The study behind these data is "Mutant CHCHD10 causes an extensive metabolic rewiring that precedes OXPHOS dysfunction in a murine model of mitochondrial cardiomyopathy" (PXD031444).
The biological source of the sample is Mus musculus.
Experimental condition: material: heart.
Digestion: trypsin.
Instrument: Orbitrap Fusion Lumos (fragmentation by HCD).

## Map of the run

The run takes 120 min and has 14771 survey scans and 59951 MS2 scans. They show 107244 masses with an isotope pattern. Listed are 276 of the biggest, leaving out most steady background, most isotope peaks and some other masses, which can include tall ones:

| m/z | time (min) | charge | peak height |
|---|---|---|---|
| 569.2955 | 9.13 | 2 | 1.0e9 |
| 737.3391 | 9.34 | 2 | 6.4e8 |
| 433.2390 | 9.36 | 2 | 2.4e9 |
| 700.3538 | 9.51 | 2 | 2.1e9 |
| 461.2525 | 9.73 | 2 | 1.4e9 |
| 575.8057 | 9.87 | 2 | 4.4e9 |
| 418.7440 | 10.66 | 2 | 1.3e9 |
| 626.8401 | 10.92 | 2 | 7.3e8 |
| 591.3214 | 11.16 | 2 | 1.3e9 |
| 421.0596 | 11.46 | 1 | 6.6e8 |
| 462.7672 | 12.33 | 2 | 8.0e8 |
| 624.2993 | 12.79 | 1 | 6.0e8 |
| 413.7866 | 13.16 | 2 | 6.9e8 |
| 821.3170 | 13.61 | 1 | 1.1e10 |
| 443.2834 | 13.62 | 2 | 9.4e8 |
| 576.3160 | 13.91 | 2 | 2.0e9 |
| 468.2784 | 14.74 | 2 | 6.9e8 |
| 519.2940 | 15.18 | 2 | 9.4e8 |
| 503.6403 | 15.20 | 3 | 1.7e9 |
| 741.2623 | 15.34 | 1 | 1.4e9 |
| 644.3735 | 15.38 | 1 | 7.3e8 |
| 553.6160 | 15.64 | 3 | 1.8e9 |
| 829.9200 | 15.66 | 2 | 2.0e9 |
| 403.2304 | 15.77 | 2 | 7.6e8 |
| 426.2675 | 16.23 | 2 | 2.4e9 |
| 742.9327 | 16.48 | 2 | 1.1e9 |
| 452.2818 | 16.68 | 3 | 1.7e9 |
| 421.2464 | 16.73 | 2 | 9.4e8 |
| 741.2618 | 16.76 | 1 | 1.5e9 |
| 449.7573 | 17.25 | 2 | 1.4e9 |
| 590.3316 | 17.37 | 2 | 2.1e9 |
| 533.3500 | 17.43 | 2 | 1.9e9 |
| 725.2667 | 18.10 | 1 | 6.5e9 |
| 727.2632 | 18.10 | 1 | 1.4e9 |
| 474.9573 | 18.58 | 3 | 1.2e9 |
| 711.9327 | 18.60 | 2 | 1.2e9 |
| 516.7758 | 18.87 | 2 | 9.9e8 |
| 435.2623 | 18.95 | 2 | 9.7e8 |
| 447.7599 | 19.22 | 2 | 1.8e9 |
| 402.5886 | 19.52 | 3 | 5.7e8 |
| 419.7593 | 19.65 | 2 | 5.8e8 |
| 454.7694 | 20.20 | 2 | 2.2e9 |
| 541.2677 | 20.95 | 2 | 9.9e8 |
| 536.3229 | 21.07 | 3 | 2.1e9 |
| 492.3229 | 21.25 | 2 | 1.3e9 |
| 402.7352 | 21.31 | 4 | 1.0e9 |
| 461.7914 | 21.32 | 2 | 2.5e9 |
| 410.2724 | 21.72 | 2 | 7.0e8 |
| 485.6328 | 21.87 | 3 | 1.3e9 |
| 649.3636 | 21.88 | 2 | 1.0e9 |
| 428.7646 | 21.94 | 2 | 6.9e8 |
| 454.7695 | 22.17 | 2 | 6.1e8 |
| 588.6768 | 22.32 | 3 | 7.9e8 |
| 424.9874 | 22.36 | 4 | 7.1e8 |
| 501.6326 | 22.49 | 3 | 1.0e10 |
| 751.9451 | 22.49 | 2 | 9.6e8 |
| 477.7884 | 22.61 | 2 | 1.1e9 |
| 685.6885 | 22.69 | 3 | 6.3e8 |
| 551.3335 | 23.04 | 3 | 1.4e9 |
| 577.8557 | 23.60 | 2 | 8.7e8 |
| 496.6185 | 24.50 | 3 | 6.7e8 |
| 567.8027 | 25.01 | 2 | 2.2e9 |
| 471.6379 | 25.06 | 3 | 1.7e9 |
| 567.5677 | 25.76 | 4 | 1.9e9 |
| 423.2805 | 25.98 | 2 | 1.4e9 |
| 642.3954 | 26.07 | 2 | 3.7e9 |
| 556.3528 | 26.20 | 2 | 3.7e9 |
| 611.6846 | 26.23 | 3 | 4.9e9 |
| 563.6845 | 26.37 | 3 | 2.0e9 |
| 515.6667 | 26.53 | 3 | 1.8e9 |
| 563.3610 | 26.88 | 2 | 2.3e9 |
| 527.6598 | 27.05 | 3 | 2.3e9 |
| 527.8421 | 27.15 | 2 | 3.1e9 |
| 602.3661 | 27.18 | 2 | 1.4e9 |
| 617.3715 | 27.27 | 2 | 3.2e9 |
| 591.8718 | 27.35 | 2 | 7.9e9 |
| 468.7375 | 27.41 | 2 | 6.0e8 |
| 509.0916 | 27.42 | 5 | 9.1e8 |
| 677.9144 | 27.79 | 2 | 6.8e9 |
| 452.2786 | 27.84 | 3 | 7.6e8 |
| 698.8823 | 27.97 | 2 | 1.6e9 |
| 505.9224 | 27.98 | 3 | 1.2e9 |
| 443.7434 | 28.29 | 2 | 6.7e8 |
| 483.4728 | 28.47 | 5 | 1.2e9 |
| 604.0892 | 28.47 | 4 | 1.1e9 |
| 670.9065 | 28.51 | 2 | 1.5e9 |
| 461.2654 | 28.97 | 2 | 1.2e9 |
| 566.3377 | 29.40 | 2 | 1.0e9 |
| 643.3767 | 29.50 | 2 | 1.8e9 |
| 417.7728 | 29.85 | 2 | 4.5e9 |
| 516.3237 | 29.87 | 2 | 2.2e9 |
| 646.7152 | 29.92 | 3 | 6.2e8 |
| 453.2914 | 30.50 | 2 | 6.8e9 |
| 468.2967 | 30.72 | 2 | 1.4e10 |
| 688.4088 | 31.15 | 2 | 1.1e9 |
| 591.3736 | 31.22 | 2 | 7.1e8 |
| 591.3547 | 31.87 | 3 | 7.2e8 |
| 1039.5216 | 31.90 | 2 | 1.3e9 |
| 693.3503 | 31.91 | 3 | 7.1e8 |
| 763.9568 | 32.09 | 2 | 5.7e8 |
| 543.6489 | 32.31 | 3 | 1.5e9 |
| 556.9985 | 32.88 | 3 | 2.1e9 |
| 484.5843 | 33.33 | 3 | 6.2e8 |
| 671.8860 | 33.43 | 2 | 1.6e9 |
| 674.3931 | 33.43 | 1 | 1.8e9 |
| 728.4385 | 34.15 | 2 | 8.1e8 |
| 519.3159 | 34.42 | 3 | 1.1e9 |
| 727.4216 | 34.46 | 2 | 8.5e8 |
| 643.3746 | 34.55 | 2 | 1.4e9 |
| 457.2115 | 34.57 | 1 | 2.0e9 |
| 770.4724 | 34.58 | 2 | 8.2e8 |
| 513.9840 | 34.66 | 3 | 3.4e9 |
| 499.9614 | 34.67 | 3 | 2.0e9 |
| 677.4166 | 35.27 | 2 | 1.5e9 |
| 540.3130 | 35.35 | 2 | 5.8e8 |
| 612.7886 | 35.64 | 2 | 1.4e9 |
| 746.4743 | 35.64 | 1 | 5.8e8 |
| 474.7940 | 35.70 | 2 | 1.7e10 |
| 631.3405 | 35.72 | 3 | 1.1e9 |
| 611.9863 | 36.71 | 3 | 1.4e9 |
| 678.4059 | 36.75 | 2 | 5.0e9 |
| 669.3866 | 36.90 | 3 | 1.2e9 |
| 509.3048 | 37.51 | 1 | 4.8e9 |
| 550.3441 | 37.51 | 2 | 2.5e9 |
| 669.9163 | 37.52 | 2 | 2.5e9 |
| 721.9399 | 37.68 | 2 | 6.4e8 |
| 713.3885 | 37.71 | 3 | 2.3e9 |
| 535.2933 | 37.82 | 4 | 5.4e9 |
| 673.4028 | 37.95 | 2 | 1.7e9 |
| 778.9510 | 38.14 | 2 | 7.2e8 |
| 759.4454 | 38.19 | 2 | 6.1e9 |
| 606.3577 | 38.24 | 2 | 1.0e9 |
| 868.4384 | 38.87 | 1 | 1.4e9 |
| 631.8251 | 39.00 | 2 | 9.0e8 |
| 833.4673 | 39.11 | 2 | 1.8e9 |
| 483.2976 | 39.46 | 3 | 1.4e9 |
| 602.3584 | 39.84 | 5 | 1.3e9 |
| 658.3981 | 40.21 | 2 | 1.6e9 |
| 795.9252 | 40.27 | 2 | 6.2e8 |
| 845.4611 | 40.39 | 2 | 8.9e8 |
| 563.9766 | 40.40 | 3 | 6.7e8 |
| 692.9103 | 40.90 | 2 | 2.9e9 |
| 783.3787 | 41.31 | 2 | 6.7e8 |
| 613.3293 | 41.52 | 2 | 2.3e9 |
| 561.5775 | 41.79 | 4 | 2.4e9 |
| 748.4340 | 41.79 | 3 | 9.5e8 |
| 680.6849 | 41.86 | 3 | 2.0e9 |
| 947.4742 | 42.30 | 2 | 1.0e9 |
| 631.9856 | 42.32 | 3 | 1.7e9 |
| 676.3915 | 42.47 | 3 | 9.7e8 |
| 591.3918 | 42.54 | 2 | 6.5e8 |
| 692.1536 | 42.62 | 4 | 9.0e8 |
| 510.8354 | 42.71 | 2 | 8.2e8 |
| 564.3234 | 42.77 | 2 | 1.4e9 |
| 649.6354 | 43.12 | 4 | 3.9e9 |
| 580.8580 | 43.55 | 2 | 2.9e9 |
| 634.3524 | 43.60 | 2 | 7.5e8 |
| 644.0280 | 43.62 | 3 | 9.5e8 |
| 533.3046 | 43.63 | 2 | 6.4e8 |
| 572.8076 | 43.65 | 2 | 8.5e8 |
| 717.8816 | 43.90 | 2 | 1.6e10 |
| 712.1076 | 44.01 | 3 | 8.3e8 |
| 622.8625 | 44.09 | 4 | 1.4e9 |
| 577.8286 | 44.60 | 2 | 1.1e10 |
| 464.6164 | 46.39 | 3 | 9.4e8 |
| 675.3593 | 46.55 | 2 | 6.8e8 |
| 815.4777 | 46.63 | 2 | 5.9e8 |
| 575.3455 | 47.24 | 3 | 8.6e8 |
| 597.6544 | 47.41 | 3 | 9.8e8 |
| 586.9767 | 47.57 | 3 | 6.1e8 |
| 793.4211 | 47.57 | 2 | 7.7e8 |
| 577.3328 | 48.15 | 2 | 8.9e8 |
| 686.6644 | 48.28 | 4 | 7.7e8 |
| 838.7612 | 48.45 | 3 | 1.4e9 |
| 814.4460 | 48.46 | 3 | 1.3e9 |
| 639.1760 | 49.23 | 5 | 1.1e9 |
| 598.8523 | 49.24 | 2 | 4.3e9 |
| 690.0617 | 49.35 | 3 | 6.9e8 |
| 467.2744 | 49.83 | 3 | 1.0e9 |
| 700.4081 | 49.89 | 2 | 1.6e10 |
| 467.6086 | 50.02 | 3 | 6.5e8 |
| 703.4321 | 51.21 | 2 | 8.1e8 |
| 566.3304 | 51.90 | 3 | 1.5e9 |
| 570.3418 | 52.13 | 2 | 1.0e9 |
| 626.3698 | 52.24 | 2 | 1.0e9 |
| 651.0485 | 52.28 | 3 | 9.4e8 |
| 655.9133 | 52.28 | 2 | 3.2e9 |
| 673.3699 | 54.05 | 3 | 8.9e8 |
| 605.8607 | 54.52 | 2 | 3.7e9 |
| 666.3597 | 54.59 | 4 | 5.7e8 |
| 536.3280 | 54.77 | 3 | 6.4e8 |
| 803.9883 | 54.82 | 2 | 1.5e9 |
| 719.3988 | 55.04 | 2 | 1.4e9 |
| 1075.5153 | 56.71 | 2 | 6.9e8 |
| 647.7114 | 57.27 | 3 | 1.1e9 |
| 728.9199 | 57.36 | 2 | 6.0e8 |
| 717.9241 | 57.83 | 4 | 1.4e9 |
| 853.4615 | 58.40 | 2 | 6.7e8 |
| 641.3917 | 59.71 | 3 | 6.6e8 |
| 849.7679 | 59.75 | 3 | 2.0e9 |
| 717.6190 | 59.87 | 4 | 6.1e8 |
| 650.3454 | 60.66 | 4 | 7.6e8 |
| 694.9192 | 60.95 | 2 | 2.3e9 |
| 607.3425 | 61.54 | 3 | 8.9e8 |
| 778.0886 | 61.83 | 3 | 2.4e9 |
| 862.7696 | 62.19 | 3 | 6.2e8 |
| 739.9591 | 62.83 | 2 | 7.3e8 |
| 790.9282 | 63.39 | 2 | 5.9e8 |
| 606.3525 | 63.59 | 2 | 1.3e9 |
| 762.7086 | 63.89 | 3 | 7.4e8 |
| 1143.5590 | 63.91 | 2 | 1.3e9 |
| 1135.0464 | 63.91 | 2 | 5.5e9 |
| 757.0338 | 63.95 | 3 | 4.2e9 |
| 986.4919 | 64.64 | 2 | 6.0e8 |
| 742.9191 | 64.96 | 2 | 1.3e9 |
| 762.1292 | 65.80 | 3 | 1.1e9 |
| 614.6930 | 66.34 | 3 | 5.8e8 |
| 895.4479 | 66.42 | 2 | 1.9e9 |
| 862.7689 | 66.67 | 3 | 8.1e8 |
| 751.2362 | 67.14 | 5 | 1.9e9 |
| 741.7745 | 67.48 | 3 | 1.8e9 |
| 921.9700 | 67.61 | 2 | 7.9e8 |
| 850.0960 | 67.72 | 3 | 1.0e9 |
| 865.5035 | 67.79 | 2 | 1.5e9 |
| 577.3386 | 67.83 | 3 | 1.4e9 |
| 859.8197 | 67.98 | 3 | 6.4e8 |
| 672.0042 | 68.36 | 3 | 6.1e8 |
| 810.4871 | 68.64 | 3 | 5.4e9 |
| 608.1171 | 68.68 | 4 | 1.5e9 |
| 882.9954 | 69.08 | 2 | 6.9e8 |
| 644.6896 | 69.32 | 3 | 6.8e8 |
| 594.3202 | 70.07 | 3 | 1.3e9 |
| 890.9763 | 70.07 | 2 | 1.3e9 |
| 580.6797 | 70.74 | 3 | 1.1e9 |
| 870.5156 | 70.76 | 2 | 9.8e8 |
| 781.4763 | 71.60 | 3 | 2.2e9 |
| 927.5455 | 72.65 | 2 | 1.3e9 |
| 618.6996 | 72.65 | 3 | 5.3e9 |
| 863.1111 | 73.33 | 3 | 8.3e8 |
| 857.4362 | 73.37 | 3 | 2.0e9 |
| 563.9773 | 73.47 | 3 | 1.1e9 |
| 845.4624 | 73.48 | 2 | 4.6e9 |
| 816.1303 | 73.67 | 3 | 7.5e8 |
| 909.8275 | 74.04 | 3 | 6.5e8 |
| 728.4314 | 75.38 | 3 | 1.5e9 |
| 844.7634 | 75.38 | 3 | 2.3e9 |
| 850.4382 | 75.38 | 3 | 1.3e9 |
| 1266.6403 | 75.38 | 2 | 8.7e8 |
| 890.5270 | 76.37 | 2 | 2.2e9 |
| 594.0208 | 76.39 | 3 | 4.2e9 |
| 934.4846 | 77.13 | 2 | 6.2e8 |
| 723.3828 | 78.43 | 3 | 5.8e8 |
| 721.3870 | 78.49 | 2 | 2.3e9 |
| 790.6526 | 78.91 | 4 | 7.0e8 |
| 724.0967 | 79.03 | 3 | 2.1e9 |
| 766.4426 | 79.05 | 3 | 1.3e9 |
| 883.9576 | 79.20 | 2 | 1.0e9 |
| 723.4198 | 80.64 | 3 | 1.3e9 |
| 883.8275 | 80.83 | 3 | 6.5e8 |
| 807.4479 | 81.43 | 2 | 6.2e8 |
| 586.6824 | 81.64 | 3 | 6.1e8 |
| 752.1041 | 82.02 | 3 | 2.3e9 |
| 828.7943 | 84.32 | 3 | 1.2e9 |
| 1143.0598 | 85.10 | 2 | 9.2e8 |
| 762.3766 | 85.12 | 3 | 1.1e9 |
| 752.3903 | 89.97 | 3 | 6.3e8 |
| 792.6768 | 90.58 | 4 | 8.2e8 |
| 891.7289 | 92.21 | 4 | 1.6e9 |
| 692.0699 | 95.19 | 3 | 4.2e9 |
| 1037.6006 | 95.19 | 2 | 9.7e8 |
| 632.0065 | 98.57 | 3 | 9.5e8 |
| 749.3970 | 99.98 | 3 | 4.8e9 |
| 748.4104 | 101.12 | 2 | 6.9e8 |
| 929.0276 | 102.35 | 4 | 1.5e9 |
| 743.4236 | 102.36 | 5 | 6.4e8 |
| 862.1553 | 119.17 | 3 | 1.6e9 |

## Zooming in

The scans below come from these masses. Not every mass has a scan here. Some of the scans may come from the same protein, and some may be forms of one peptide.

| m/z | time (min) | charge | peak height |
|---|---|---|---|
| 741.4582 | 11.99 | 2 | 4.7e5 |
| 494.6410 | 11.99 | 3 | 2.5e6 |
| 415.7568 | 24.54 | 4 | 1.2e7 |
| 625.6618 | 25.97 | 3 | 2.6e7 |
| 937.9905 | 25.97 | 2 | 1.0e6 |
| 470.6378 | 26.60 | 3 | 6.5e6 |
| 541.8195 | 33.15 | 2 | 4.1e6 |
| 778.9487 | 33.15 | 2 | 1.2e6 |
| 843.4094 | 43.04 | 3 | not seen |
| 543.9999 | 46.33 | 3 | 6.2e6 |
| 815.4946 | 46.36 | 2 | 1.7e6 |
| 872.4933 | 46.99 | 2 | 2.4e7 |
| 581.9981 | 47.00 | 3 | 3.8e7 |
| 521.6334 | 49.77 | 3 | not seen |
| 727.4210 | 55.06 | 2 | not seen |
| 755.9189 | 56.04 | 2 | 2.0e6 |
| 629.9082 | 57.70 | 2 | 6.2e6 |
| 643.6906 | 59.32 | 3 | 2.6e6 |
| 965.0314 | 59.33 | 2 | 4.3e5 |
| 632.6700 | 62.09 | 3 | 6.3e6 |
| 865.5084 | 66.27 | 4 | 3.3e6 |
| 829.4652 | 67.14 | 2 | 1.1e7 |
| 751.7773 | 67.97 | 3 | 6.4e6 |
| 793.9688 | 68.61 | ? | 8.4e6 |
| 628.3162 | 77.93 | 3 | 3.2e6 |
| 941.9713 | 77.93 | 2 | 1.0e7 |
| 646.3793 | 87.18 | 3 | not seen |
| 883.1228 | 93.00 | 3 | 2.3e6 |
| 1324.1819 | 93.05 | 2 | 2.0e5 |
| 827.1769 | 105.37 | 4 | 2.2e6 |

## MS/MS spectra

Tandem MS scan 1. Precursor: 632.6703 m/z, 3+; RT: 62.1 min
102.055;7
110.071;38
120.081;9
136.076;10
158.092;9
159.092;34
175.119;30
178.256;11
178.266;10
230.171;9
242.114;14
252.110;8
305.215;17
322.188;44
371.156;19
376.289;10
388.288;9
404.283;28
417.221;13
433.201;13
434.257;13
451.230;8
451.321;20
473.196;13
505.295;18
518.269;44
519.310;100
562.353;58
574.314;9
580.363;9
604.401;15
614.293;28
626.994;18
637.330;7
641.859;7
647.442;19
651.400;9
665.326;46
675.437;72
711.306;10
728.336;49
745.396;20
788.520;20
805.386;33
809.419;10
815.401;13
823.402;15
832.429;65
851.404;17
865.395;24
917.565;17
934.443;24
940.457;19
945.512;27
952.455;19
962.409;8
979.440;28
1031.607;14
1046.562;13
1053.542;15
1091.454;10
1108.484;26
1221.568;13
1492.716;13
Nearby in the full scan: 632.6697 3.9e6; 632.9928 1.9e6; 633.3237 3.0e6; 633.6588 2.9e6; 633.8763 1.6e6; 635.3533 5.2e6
Marked peaks:
y1	175.119
y2	322.188
y3	451.230
y4	614.293
y5	728.336
y6	865.395
y6^2	433.201
y7	979.440
y8	1108.484
y9	1221.568
y12	1492.716
b1	404.283
b3	562.353
b4	675.437
b5	788.520
b6	917.565
b7	1031.607
b9^2	641.859
y1-NH3	158.092
y5-NH3	711.306
y7-NH3	962.409
y8-NH3	1091.454
a1	376.289
a4	647.442
precursor-NH3^3	626.994
internal NH	252.110
immonium E	102.055
immonium H	110.071
immonium F	120.081
immonium Y	136.076
intact tag	305.215
ID: (tmtpro)-VTGLLENHNYEFR 99%
From: Titin (Ttn, A2ASS6)
Probably co-isolated: (tmtpro)-EAC(cam)WTISNITAGNR (3+), giving y4 417.221, b2 505.295, y5 518.269, b3 665.326, y7 745.396, y8 832.429, b4 851.404, y9 945.512, b5 952.455, y10 1046.562

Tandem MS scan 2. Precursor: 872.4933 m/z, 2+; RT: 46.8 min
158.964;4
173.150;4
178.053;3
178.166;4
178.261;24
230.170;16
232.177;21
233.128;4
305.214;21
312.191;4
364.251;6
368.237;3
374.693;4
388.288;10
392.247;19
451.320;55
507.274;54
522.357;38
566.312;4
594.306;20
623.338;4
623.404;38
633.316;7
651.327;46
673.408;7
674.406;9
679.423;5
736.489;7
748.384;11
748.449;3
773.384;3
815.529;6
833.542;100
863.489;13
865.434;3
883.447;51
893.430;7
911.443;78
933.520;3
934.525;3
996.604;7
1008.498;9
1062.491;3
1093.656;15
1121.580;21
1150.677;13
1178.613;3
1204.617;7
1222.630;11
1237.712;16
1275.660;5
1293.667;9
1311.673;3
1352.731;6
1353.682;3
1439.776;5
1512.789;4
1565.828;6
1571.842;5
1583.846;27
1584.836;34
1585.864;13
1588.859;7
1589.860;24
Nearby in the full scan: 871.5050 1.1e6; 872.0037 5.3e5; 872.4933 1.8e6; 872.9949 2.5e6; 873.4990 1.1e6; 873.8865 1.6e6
Marked peaks:
y1	451.320
y2	522.357
y3	623.404
y4	736.489
y5	833.542
y6	996.604
y7	1093.656
y8	1150.677
y9	1237.712
y10	1352.731
b1	392.247
b2	507.274
b3	594.306
b4	651.327
b5	748.384
b6	911.443
b7	1008.498
b8	1121.580
b9	1222.630
b10	1293.667
y5-H2O	815.529
b4-H2O	633.316
b6-H2O	893.430
b9-H2O	1204.617
b10-H2O	1275.660
a1	364.251
a3	566.312
a6	883.447
precursor-H2O^2	863.489
internal PLT	312.191
intact tag	305.214
ID: (tmtpro)-SDSGPYPLTAK(tmtpro) 99%
From: Titin (Ttn, A2ASS6)

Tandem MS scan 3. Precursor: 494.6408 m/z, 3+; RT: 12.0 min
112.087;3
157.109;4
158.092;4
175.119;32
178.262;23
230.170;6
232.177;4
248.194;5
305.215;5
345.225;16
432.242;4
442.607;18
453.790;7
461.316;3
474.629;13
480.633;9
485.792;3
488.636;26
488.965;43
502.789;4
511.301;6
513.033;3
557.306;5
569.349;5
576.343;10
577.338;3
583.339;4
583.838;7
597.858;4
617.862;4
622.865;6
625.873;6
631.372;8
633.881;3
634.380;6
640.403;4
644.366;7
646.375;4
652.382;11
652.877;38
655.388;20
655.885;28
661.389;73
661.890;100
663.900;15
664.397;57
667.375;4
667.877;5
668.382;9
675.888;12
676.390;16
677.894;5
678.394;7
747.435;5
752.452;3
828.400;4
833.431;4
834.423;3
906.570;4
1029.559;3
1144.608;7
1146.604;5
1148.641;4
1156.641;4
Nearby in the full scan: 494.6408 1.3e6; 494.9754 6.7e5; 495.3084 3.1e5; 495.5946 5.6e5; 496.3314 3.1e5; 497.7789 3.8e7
Marked peaks:
y1	175.119
y3	345.225
y5	906.570
y5^2	453.790
y6^2	511.301
b1	461.316
b2	576.343
b4^2	569.349
b5^2	597.858
y1-H2O	157.109
y1-NH3	158.092
y6-NH3^2	502.789
precursor-H2O^3	488.636
precursor-NH3^3	488.965
immonium R-NH3	112.087
intact tag	305.215
ID: (tmtpro)-RDK(tmtpro)EGIR 95%
From: Titin (Ttn, A2ASS6) (or a close relative)

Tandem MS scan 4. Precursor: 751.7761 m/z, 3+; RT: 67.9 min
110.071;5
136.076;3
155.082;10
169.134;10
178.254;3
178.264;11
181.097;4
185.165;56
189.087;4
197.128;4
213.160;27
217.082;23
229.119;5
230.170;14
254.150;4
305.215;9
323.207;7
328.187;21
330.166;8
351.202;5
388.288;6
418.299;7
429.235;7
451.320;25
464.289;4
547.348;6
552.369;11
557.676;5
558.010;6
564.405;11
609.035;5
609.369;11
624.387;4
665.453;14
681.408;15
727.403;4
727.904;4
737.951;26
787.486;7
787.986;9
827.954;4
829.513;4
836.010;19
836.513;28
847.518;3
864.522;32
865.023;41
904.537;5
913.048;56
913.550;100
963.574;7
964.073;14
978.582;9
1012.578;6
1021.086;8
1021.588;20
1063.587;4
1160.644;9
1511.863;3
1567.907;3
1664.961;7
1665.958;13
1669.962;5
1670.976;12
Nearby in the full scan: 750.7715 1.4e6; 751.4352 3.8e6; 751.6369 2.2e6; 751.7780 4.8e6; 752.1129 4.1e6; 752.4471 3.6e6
Marked peaks:
y1	451.320
y2	552.369
y3	665.453
y6	978.582
y8^2	624.387
y9^2	681.408
y10^2	737.951
y11^2	787.486
y12^2	836.010
y13^2	864.522
y14^2	913.048
y15^2	963.574
y16^2	1021.086
b2	213.160
b3	328.187
b4	429.235
y14-NH3^2	904.537
y16-NH3^2	1012.578
a2	185.165
internal PG	155.082
internal PV-CO	169.134
internal DT-CO	189.087
internal PV	197.128
internal DT	217.082
internal LD	229.119
internal GPV	254.150
internal LDT	330.166
internal PGPV	351.202
internal PGPVL	464.289
intact tag	305.215
y11^2 M+1	787.986
y12^2 M+1	836.513
y13^2 M+1	865.023
y14^2 M+1	913.550
y15^2 M+1	964.073
y16^2 M+1	1021.588
ID: VLDTPGPVLNLRPTDITK(tmtpro) 99%
From: Titin (Ttn, A2ASS6)

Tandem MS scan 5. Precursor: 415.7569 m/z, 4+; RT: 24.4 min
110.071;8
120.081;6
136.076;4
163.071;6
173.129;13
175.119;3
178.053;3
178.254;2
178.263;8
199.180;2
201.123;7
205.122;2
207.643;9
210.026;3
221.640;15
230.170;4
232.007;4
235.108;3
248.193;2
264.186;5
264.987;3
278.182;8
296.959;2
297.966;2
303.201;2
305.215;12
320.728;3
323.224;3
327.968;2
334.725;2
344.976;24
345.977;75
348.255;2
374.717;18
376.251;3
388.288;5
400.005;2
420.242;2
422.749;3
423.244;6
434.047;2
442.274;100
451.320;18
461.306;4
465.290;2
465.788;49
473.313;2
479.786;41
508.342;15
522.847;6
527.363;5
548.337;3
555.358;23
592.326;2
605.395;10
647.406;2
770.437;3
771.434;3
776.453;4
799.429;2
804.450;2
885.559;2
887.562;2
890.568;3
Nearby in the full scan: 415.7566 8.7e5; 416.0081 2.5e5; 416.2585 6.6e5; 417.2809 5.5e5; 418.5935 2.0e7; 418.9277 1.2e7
Marked peaks:
y1	451.320
y2	508.342
y3	605.395
y3^2	303.201
b1	376.251
b3	592.326
b4^2	374.717
b5^2	423.244
b6^2	479.786
a1	348.255
intact tag	305.215
ID: (tmtpro)-ASERPLPPGK(tmtpro) 99%
From: Titin (Ttn, A2ASS6)

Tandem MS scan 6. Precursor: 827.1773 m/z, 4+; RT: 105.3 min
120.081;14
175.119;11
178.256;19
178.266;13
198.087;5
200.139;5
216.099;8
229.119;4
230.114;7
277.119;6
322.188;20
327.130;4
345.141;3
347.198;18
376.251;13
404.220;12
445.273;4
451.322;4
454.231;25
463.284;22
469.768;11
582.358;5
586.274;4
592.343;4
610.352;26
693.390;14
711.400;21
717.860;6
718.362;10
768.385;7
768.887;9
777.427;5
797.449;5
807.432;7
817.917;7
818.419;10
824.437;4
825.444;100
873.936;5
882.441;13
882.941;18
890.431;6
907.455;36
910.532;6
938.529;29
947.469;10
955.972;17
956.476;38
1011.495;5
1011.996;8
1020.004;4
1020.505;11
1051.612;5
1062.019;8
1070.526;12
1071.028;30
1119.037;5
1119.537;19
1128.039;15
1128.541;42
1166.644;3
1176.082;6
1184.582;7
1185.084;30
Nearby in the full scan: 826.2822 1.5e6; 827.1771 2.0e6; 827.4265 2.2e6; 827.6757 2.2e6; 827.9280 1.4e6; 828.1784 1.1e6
Marked peaks:
y1	175.119
y2	322.188
y6	907.455
y6^2	454.231
y11^2	717.860
y12^2	768.385
y13^2	817.917
y14^2	882.441
y15^2	955.972
y16^2	1020.004
y17^2	1070.526
y18^2	1128.039
y19^2	1184.582
b1	376.251
b2	463.284
b3	610.352
b4	711.400
b5	825.444
b6	938.529
b7	1051.612
b8	1166.644
y6-NH3	890.431
y15-NH3^2	947.469
y16-NH3^2	1011.495
y17-NH3^2	1062.019
y18-H2O^2	1119.037
y18-NH3^2	1119.537
b2-H2O	445.273
b3-H2O	592.343
b4-H2O	693.390
b5-H2O	807.432
a3	582.358
a5	797.449
a6	910.532
internal TN-H2O	198.087
internal TN	216.099
internal ID	229.119
internal TQ	230.114
internal FE	277.119
internal DTQ-H2O	327.130
internal DTQ	345.141
internal HRYE	586.274
immonium F	120.081
y12^2 M+1	768.887
y13^2 M+1	818.419
y14^2 M+1	882.941
y15^2 M+1	956.476
y16-NH3^2 M+1	1011.996
y17^2 M+1	1071.028
ID: (tmtpro)-ASFTNIIDTQFEVTGLLEDHRYEFR 99%
From: Titin (Ttn, A2ASS6)

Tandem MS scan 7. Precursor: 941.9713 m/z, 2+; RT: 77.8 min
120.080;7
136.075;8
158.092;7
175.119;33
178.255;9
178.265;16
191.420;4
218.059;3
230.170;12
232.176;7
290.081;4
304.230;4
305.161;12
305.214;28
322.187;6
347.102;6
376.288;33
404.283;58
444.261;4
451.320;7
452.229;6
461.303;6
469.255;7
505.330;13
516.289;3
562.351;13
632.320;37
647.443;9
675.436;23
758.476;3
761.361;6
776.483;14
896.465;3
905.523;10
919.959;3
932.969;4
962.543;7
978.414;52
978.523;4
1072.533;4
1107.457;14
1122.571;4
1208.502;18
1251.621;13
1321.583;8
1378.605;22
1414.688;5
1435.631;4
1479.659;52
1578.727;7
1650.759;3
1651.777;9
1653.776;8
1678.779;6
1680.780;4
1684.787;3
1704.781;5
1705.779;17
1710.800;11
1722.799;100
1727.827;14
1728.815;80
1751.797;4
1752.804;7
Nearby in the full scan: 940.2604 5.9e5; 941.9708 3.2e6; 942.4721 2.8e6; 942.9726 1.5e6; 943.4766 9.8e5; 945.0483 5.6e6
Marked peaks:
y1	175.119
y2	322.187
y3	469.255
y4	632.320
y5	761.361
y7	978.414
y8	1107.457
y9	1208.502
y10	1321.583
y11	1378.605
y12	1479.659
b1	404.283
b2	505.330
b3	562.351
b4	675.436
b5	776.483
b6	905.523
b7	962.543
b8	1122.571
b9	1251.621
b10	1414.688
y1-NH3	158.092
y2-NH3	305.161
y3-NH3	452.229
b5-H2O	758.476
a1	376.288
a4	647.443
precursor-H2O^2	932.969
internal GC(cam)	218.059
internal C(cam)E	290.081
internal EGC(cam)	347.102
immonium F	120.080
immonium Y	136.075
intact tag	305.214
ID: (tmtpro)-VTGLTEGC(cam)EYFFR 99%
From: Titin (Ttn, A2ASS6)

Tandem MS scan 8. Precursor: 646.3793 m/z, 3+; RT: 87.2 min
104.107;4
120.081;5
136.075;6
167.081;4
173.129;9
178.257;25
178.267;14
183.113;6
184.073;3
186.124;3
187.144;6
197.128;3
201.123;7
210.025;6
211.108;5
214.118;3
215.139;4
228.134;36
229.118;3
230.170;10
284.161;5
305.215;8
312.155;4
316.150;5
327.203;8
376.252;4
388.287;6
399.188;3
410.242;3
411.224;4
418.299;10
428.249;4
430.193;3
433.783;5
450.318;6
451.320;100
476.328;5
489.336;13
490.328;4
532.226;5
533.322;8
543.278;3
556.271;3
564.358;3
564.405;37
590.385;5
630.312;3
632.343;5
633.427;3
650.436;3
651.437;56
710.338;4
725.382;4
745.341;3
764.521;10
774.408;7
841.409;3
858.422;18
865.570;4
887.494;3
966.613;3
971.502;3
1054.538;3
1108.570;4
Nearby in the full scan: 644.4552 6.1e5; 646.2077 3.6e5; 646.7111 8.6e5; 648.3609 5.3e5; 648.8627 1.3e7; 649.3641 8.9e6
Marked peaks:
y1	451.320
y2	564.405
y3	651.437
y4	764.521
y5	865.570
y6	966.613
b2	228.134
b3	327.203
b4	428.249
b5	543.278
b6	630.312
b8	858.422
b9	971.502
y3-H2O	633.427
b2-NH3	211.108
b4-H2O	410.242
b4-NH3	411.224
b7-H2O	725.382
b10-H2O	1054.538
internal VT-CO	173.129
internal VT-H2O	183.113
internal NV-CO	186.124
internal LT-CO	187.144
internal LT-H2O	197.128
internal VT	201.123
internal NV	214.118
internal LT	215.139
internal LD	229.118
internal VTD	316.150
internal NVTD	430.193
intact tag	305.215
ID: INVTDSLDLTTLSIK(tmtpro) 99%
From: Titin (Ttn, A2ASS6)

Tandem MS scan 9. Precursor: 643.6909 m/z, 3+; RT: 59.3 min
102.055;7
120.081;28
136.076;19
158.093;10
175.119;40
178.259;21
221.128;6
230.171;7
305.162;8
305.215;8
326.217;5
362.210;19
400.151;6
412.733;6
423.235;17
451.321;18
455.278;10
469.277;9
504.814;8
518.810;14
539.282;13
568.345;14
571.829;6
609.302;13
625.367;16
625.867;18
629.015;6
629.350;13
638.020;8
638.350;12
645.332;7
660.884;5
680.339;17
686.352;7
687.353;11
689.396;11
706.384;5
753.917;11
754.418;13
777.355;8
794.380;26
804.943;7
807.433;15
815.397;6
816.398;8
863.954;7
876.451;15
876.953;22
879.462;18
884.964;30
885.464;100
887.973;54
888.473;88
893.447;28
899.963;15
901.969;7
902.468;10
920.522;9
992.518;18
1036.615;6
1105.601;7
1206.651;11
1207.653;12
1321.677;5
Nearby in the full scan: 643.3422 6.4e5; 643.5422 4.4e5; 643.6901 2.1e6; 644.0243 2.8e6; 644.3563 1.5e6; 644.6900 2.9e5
Marked peaks:
y1	175.119
y3	423.235
y5	609.302
y6	680.339
y7	794.380
y8	893.447
y9	992.518
y10	1105.601
y11	1206.651
y12	1321.677
b3^2	362.210
b4^2	412.733
b5^2	469.277
b6	1036.615
b6^2	518.810
b7^2	568.345
b8^2	625.367
b9^2	660.884
b10^2	689.396
b11^2	753.917
y1-NH3	158.093
y2-NH3	305.162
y7-NH3	777.355
b3-NH3	706.384
b4-NH3	807.433
b5-NH3	920.522
precursor-NH3^3	638.020
immonium E	102.055
immonium F	120.081
intact tag	305.215
b8^2 M+1	625.867
precursor-NH3^3 M+1	638.350
b11^2 M+1	754.418
y11 M+1	1207.653
ID: (tmtpro)-FRDTIVVNAGETFR 99%
From: Titin (Ttn, A2ASS6)

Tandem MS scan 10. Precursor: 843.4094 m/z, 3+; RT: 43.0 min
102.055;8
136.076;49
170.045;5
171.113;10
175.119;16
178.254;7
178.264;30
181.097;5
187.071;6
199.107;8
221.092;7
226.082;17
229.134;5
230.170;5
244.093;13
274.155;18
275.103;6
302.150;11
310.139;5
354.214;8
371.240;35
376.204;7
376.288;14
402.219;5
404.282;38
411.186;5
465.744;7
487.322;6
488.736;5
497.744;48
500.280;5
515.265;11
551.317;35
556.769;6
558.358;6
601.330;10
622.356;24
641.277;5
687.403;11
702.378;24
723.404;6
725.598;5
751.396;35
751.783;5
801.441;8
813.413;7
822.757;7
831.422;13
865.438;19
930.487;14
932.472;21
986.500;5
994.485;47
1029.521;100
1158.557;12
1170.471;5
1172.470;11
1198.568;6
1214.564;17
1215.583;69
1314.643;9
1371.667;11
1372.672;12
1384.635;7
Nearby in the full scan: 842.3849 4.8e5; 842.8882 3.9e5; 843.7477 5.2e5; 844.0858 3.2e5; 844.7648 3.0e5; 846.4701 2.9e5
Marked peaks:
y1	175.119
y3	371.240
y4	500.280
y5	601.330
y6	702.378
y7	831.422
y8	932.472
y9	1029.521
y9^2	515.265
y10	1158.557
y11	1215.583
y12	1314.643
y13	1371.667
b1	404.282
b2	551.317
b3	622.356
b4	751.396
b5	865.438
b6	994.485
b8	1214.564
y3-NH3	354.214
y7-H2O	813.413
y11-NH3	1198.568
b2-CH4SO	487.322
b3-CH4SO	558.358
b4-CH4SO	687.403
b5-CH4SO	801.441
b6-CH4SO	930.487
a1	376.288
a4	723.404
internal PT-CO	171.113
internal PT-H2O	181.097
internal GE	187.071
internal PT	199.107
internal YG	221.092
internal EN-H2O	226.082
internal EN	244.093
immonium E	102.055
immonium Y	136.076
y13 M+1	1372.672
ID: (tmtpro)-VM(ox)AENEYGVGEPTETTEPVR 99%
From: Titin (Ttn, A2ASS6)

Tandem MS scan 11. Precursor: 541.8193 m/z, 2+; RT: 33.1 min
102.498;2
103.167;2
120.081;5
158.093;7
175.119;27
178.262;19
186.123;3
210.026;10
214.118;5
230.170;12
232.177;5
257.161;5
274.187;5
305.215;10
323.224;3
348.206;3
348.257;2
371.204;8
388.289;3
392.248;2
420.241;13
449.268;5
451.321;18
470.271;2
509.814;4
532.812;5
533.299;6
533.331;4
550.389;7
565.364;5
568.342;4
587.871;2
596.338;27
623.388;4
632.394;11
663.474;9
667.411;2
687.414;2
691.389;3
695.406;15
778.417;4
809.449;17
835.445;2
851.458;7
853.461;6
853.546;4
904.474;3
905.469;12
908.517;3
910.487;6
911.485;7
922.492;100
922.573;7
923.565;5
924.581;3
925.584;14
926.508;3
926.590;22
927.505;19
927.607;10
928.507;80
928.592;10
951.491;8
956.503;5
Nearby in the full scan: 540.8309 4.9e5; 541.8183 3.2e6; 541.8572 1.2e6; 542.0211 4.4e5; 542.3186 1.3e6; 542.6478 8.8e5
Marked peaks:
y1	175.119
y2	274.187
y6	691.389
b1	392.248
b2	449.268
b3	596.338
b4	695.406
b5	809.449
b6	908.517
y1-NH3	158.093
y2-NH3	257.161
y3-NH3	371.204
y4-NH3	470.271
a3	568.342
a4	667.411
precursor-H2O^2	532.812
precursor-NH3^2	533.299
immonium F	120.081
intact tag	305.215
ID: (tmtpro)-SGFVNVR 99%
From: Titin (Ttn, A2ASS6)

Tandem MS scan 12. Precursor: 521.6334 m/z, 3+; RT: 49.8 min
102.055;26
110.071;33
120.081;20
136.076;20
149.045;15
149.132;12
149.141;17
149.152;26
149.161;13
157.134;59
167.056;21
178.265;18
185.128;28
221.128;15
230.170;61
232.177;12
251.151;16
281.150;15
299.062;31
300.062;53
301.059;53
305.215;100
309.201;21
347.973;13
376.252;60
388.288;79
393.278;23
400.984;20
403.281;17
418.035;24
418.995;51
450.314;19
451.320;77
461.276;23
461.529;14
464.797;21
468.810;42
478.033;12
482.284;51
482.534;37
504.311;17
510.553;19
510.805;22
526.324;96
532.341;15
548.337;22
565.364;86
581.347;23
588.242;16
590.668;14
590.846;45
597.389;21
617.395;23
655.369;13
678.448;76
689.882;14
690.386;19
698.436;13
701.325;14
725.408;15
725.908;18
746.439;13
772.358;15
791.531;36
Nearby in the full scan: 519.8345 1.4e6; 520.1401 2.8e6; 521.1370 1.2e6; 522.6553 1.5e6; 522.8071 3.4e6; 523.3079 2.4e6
Marked peaks:
y1	451.320
y2	565.364
y3	678.448
y4	791.531
y5^2	464.797
y9^2	689.882
y10^2	725.408
b2	185.128
b7	772.358
y2-NH3	548.337
a2	157.134
immonium H	110.071
immonium F	120.081
intact tag	305.215
y9^2 M+1	690.386
y10^2 M+1	725.908
ID: IADFSTHLINK(tmtpro) 99%
From: Titin (Ttn, A2ASS6)

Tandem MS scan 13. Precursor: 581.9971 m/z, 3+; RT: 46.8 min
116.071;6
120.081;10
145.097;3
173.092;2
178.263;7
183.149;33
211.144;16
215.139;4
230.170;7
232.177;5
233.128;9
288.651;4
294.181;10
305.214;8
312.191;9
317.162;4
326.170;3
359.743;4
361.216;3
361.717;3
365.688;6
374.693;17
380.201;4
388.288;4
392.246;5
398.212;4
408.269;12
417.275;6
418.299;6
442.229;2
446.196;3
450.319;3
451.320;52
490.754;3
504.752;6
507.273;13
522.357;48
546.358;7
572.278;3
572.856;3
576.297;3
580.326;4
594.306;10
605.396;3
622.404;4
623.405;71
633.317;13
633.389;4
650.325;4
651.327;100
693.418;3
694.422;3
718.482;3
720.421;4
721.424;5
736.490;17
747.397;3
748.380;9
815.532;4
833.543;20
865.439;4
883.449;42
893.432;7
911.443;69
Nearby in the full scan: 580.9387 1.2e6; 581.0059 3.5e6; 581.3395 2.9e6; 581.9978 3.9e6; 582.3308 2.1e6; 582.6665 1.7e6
Same neutral mass as scan 2, in a different charge state and at about the same time. The peaks in common include scan 2's b4, b5, b6, y1, y2, y3, y4 and y5.
Marked peaks:
y1	451.320
y2	522.357
y3	623.405
y4	736.490
y5	833.543
y5^2	417.275
b1	392.246
b2	507.273
b3	594.306
b4	651.327
b5	748.380
b6	911.443
y3-H2O	605.396
y4-H2O	718.482
y4-H2O^2	359.743
y5-H2O	815.532
y5-H2O^2	408.269
b3-H2O	576.297
b4-H2O	633.317
b6-H2O	893.432
a6	883.449
internal TA-CO	145.097
internal TA	173.092
internal PL-CO	183.149
internal PL	211.144
internal LT	215.139
internal PLT-H2O	294.181
internal PLT	312.191
intact tag	305.214
ID: (tmtpro)-SDSGPYPLTAK(tmtpro) 99%
From: Titin (Ttn, A2ASS6)

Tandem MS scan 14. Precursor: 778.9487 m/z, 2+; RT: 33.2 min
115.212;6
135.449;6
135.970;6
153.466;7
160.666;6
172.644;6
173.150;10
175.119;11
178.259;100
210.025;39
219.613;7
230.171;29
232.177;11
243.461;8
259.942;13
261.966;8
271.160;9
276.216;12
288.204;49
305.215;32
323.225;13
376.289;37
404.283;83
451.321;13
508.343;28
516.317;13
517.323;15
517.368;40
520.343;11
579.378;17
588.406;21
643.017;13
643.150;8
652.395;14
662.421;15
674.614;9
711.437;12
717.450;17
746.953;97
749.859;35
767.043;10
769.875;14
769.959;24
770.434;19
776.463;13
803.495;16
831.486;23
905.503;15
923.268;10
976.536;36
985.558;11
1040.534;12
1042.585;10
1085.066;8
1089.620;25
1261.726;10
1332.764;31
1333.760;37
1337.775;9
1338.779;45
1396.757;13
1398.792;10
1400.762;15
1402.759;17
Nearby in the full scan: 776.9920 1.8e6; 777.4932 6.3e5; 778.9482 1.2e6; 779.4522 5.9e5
Marked peaks:
y1	451.321
y2	508.343
y3	579.378
y7	1040.534
b1	404.283
b2	517.368
b3	588.406
b4	717.450
b5	831.486
y4-CH4SO	662.421
y5-CH4SO	776.463
y6-CH4SO	905.503
y7-CH4SO	976.536
y8-CH4SO	1089.620
b8-CH4SO	1042.585
a1	376.289
a5	803.495
precursor-CH4SO^2	746.953
precursor-NH3^2	770.434
intact tag	305.215
ID: (tmtpro)-VIAENM(ox)AGK(tmtpro) 90%
From: Titin (Ttn, A2ASS6)

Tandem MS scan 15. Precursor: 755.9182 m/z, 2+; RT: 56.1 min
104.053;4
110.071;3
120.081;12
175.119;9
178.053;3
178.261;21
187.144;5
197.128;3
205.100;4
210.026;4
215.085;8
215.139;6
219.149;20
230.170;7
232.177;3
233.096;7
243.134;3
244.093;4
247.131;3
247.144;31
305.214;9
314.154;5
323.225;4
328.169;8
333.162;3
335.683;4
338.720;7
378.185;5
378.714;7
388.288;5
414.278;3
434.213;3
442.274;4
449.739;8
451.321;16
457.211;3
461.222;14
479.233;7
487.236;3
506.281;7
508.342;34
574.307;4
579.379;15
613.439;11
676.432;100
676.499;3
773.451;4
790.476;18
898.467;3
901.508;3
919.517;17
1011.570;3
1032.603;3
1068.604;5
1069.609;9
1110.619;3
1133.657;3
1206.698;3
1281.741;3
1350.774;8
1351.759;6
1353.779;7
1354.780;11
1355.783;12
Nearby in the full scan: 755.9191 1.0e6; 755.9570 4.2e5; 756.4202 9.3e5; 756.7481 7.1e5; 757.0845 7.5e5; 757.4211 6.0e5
Marked peaks:
y1	451.321
y2	508.342
y3	579.379
y4	676.432
y5	790.476
y6	919.517
y7	1032.603
y8	1133.657
b2	247.144
b3	378.185
b4	479.233
y5-NH3	773.451
y6-H2O	901.508
b4-H2O	461.222
b5-H2O	574.307
a2	219.149
internal TI-CO	187.144
internal TI-H2O	197.128
internal MT-CO	205.100
internal MT-H2O	215.085
internal TI	215.139
internal MT	233.096
internal IE	243.134
internal EN	244.093
immonium M	104.053
immonium F	120.081
intact tag	305.214
ID: FVMTIENPAGK(tmtpro) 99%
From: Titin (Ttn, A2ASS6)

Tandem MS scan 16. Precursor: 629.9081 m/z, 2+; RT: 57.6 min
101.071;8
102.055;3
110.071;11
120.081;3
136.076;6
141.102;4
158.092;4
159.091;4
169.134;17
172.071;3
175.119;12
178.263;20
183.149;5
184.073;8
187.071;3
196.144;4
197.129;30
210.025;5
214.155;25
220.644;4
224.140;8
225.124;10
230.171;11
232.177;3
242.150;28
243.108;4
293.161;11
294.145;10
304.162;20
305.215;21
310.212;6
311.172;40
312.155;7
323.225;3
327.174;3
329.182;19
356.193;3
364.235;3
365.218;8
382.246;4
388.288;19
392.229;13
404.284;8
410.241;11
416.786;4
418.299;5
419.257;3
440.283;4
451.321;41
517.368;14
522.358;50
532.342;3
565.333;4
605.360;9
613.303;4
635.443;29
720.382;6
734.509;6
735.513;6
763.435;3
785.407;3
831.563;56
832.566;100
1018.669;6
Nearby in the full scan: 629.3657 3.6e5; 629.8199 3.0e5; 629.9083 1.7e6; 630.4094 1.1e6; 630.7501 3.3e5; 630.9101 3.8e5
Marked peaks:
y1	451.321
y2	522.358
y3	635.443
y4	734.509
y5	831.563
b2	242.150
b3	329.182
b2-H2O	224.140
b2-NH3	225.124
b3-H2O	311.172
b3-NH3	312.155
b4-H2O	410.241
a1	101.071
a2	214.155
internal VP-CO	169.134
internal VP	197.129
internal PVI	310.212
intact tag	305.215
ID: QLSVPVIAK(tmtpro) 99%
From: Titin (Ttn, A2ASS6)

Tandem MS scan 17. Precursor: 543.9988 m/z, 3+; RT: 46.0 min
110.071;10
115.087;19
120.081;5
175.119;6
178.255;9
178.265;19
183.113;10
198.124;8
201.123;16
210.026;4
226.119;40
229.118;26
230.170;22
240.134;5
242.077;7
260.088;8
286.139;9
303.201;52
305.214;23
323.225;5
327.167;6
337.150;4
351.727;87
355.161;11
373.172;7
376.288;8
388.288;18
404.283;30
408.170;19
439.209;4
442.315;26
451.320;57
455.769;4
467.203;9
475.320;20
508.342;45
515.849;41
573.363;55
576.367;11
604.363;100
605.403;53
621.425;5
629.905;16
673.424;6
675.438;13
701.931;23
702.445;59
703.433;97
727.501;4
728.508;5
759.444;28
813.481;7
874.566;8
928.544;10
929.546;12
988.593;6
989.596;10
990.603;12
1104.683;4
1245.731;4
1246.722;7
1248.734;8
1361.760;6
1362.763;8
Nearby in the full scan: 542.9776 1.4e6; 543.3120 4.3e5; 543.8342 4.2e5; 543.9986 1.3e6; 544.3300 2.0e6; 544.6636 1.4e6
Marked peaks:
y1	451.320
y2	508.342
y3^2	303.201
y4	702.445
y4^2	351.727
b1	404.283
b2	475.320
b3	604.363
b4	703.433
b6	928.544
y5-NH3	813.481
y6-NH3^2	455.769
a1	376.288
a3	576.367
a4	675.438
internal PQ-CO	198.124
internal EV-CO	201.123
internal PQ	226.119
internal EV	229.118
intact tag	305.214
b6 M+1	929.546
ID: (tmtpro)-VAEVPQPPGK(tmtpro) 99%
From: Titin (Ttn, A2ASS6)

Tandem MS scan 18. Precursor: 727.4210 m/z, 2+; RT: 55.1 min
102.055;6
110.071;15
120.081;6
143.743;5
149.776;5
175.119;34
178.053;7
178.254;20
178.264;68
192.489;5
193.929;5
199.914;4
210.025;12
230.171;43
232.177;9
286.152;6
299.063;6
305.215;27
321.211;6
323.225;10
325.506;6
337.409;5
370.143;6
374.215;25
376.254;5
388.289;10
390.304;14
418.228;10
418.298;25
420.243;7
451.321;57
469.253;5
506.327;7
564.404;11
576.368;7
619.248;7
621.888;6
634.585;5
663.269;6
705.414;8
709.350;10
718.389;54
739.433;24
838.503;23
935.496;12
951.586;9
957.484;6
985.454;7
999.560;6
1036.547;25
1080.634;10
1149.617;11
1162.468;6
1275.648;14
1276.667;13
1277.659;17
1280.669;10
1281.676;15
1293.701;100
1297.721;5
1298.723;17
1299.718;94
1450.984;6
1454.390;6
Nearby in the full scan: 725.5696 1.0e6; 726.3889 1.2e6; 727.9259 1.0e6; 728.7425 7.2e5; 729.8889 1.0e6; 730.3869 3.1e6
Marked peaks:
y1	175.119
y3	374.215
y8	935.496
y9	1036.547
b1	418.298
b3	576.368
b4	739.433
b5	838.503
b6	951.586
b7	1080.634
y2-NH3	286.152
a1	390.304
immonium E	102.055
intact tag	305.215
ID: (tmtpro)-ITGYVIEAQR 99%
From: Titin (Ttn, A2ASS6)

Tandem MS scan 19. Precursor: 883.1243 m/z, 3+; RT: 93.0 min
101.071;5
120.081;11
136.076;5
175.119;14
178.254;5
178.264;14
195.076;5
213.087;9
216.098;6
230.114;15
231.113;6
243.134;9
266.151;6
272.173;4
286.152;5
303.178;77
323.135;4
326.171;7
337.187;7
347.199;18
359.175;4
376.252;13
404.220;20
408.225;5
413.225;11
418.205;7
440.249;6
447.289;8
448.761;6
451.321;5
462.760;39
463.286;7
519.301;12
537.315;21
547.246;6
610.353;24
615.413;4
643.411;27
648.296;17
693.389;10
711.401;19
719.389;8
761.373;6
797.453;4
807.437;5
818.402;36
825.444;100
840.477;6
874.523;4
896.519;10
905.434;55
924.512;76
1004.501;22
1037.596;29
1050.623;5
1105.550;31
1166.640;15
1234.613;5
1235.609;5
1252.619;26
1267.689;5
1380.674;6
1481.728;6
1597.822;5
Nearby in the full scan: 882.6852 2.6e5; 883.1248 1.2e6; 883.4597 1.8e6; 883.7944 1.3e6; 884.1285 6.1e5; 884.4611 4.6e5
Marked peaks:
y1	175.119
y2	303.178
y3	418.205
y4	547.246
y5	648.296
y6	761.373
y7	818.402
y8	905.434
y9	1004.501
y10	1105.550
y11	1252.619
y12	1380.674
y13	1481.728
b1	376.252
b2	463.286
b3	610.353
b4	711.401
b5	825.444
b6	924.512
b7	1037.596
b8	1166.640
b9	1267.689
y2-NH3	286.152
y11-H2O	1234.613
b4-H2O	693.389
b5-H2O	807.437
a5	797.453
a6	896.519
internal TN	216.098
internal TQ	230.114
internal IE	243.134
immonium Q	101.071
immonium F	120.081
y11-H2O M+1	1235.609
ID: (tmtpro)-ASFTNVIETQFTVSGLTEDQR 99%
From: Titin (Ttn, A2ASS6)

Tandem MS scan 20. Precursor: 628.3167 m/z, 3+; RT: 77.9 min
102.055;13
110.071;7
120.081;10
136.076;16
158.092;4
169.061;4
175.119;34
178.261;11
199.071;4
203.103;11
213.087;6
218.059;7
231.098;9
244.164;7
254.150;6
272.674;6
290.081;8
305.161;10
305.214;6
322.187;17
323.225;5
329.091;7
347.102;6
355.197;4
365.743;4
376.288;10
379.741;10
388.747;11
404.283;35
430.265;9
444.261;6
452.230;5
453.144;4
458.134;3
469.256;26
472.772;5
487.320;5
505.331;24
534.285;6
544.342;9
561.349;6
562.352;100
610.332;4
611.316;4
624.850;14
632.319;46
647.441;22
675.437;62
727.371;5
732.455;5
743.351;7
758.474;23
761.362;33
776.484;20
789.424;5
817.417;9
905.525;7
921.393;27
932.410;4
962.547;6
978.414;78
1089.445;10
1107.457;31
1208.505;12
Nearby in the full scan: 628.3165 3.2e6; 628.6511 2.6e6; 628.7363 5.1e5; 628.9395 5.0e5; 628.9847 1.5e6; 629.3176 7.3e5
The same neutral mass as scan 7, in a different charge state and at about the same time. The peaks in common include scan 7's y1, y2, y3, y4, y5, y7, y8 and y9.
Marked peaks:
y1	175.119
y2	322.187
y3	469.256
y4	632.319
y5	761.362
y6	921.393
y7	978.414
y8	1107.457
y9	1208.505
b1	404.283
b2	505.331
b3	562.352
b4	675.437
b5	776.484
b6	905.525
b7	962.547
y1-NH3	158.092
y2-NH3	305.161
y3-NH3	452.230
y5-H2O	743.351
y8-H2O	1089.445
b2-H2O	487.320
b3-H2O	544.342
b5-H2O	758.474
a1	376.288
a4	647.441
internal TE-CO	203.103
internal TE-H2O	213.087
internal GC(cam)	218.059
internal TE	231.098
internal C(cam)E	290.081
internal EGC(cam)-H2O	329.091
internal EGC(cam)	347.102
internal C(cam)EY	453.144
immonium E	102.055
immonium F	120.081
immonium Y	136.076
intact tag	305.214
ID: (tmtpro)-VTGLTEGC(cam)EYFFR 99%
From: Titin (Ttn, A2ASS6)

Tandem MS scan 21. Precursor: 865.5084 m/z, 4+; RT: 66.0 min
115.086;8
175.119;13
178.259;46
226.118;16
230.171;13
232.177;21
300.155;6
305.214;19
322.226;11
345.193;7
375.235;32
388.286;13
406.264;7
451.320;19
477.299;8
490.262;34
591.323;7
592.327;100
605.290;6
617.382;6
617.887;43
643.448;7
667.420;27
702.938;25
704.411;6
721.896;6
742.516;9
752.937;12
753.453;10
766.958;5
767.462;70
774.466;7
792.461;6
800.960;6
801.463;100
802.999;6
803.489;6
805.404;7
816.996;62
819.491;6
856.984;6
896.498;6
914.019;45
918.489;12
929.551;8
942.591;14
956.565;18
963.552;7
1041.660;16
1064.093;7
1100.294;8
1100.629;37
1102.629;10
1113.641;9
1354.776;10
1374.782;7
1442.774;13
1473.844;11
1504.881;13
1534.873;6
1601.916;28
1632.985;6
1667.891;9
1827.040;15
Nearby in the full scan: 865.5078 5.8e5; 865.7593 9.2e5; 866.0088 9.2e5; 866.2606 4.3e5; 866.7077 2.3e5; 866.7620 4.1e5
Marked peaks:
y1	175.119
y3	375.235
y4	490.262
y5	605.290
y7	805.404
y8	918.489
y10^2	704.411
y11^2	752.937
y12	1601.916
y12^2	801.463
y14	1827.040
y14^2	914.019
y15^2	963.552
y21^3	956.565
b1	406.264
b2	477.299
b3	592.327
b6^2	617.887
b7^2	667.420
b8^2	702.938
b9^2	767.462
b10	1632.985
b10^2	816.996
b12^2	929.551
y12-H2O^2	792.461
y13-NH3^2	856.984
internal PQ	226.118
internal VAE	300.155
internal PIK(tmtpro)	643.448
internal PIK(tmtpro)V	742.516
internal PIK(tmtpro)VAE	942.591
intact tag	305.214
ID: (tmtpro)-TADPIK(tmtpro)VAEVPQPPGK(tmtpro)ITVDDVTR 99%
From: Titin (Ttn, A2ASS6)

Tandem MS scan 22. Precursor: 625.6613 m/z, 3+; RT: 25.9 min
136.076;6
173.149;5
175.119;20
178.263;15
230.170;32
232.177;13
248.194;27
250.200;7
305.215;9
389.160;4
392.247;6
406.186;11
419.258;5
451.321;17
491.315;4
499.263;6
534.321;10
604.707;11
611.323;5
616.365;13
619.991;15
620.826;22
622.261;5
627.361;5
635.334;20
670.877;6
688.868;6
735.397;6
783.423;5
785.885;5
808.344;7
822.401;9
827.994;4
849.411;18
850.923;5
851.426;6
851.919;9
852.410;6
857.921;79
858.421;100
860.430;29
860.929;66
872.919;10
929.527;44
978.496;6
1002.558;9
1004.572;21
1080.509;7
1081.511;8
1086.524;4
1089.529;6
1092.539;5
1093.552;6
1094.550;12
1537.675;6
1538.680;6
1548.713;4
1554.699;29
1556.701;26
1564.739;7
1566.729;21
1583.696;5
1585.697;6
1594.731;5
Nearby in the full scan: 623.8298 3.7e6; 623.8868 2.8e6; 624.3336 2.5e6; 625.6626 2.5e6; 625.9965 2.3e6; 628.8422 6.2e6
Marked peaks:
y1	175.119
y3	406.186
y5	622.261
y6	808.344
y7^2	620.826
b1	419.258
b3	635.334
b4^2	534.321
b5^2	627.361
b6^2	670.877
b7^2	735.397
y3-NH3	389.160
precursor-NH3^3	619.991
intact tag	305.215
ID: (tmtpro)-NTDK(tmtpro)WSEC(cam)AR 99%
From: Titin (Ttn, A2ASS6)

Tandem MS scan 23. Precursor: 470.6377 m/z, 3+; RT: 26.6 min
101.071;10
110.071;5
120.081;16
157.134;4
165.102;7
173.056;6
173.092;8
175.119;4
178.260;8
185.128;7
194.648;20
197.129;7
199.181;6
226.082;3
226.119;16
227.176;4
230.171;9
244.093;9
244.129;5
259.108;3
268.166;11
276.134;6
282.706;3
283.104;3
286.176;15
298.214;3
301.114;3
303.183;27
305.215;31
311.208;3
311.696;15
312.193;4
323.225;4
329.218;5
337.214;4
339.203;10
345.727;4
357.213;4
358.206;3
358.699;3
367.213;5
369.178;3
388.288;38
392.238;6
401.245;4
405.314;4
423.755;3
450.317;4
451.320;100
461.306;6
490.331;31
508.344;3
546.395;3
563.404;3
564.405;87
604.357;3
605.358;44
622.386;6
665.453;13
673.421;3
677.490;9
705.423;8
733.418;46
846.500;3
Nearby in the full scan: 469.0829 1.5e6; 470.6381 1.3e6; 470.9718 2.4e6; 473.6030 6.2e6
Marked peaks:
y1	451.320
y2	564.405
y2^2	282.706
y3	677.490
b2	490.331
b3	605.358
b3^2	303.183
b4	733.418
b4^2	367.213
b5	846.500
b5^2	423.755
y2-H2O	546.395
b4-H2O^2	358.206
b4-NH3^2	358.699
a1	405.314
a4	705.423
internal GD	173.056
internal IL-CO	199.181
internal IL	227.176
internal DQ	244.093
internal GDQ	301.114
immonium Q	101.071
intact tag	305.215
ID: K(tmtpro)GDQILK(tmtpro) 60%
From: Titin (Ttn, A2ASS6), if the peptide is right

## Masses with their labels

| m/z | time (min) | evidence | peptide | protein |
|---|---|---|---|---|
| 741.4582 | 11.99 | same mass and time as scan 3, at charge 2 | (tmtpro)-RDK(tmtpro)EGIR | Ttn (or a close relative) |
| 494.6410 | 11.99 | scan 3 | (tmtpro)-RDK(tmtpro)EGIR | Ttn (or a close relative) |
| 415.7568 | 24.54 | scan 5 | (tmtpro)-ASERPLPPGK(tmtpro) | Ttn |
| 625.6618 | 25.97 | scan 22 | (tmtpro)-NTDK(tmtpro)WSEC(cam)AR | Ttn |
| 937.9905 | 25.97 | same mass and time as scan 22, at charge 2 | (tmtpro)-NTDK(tmtpro)WSEC(cam)AR | Ttn |
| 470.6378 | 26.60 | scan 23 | K(tmtpro)GDQILK(tmtpro) (uncertain) | Ttn, if the peptide is right |
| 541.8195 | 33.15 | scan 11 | (tmtpro)-SGFVNVR | Ttn |
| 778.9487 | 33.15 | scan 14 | (tmtpro)-VIAENM(ox)AGK(tmtpro) | Ttn |
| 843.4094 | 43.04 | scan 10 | (tmtpro)-VM(ox)AENEYGVGEPTETTEPVR | Ttn |
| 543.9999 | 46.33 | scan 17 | (tmtpro)-VAEVPQPPGK(tmtpro) | Ttn |
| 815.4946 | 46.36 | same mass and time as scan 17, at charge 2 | (tmtpro)-VAEVPQPPGK(tmtpro) | Ttn |
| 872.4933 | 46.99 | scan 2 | (tmtpro)-SDSGPYPLTAK(tmtpro) | Ttn |
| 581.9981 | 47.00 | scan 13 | (tmtpro)-SDSGPYPLTAK(tmtpro) | Ttn |
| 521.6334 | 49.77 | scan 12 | IADFSTHLINK(tmtpro) | Ttn |
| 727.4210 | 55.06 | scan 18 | (tmtpro)-ITGYVIEAQR | Ttn |
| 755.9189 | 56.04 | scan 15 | FVMTIENPAGK(tmtpro) | Ttn |
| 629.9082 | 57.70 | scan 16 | QLSVPVIAK(tmtpro) | Ttn |
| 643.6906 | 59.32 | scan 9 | (tmtpro)-FRDTIVVNAGETFR | Ttn |
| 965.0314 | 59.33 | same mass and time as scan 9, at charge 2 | (tmtpro)-FRDTIVVNAGETFR | Ttn |
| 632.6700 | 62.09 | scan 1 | (tmtpro)-VTGLLENHNYEFR | Ttn |
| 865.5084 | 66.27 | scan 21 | (tmtpro)-TADPIK(tmtpro)VAEVPQPPGK(tmtpro)ITVDDVTR | Ttn |
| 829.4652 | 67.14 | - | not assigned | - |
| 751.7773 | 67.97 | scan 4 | VLDTPGPVLNLRPTDITK(tmtpro) | Ttn |
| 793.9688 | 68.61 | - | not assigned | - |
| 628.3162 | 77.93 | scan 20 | (tmtpro)-VTGLTEGC(cam)EYFFR | Ttn |
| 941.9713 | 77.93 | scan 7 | (tmtpro)-VTGLTEGC(cam)EYFFR | Ttn |
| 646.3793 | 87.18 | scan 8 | INVTDSLDLTTLSIK(tmtpro) | Ttn |
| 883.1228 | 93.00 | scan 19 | (tmtpro)-ASFTNVIETQFTVSGLTEDQR | Ttn |
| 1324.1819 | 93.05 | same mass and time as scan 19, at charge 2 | (tmtpro)-ASFTNVIETQFTVSGLTEDQR | Ttn |
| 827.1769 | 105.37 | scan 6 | (tmtpro)-ASFTNIIDTQFEVTGLLEDHRYEFR | Ttn |

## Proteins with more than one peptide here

- Scans 1, 2, 3, 4, 5, 6, 7, 8, 9, 10, 11, 12, 13, 14, 15, 16, 17, 18, 19, 20, 21 and 22: 20 peptides of Titin (Ttn, A2ASS6). These scans cover residues 22634-22644, 22646-22670, 22717-22749, 22785-22794, 22920-22930, 23122-23130, 23301-23311, 23834-23843, 23923-23931, 24277-24301, 24565-24571, 24587-24599, 24910-24933, 24962-24971, 25065-25079, 25359-25379 and 25420-25433 of its 35213 residues. 1 of the peptides could also come from a close relative. Scan 23 may belong here too.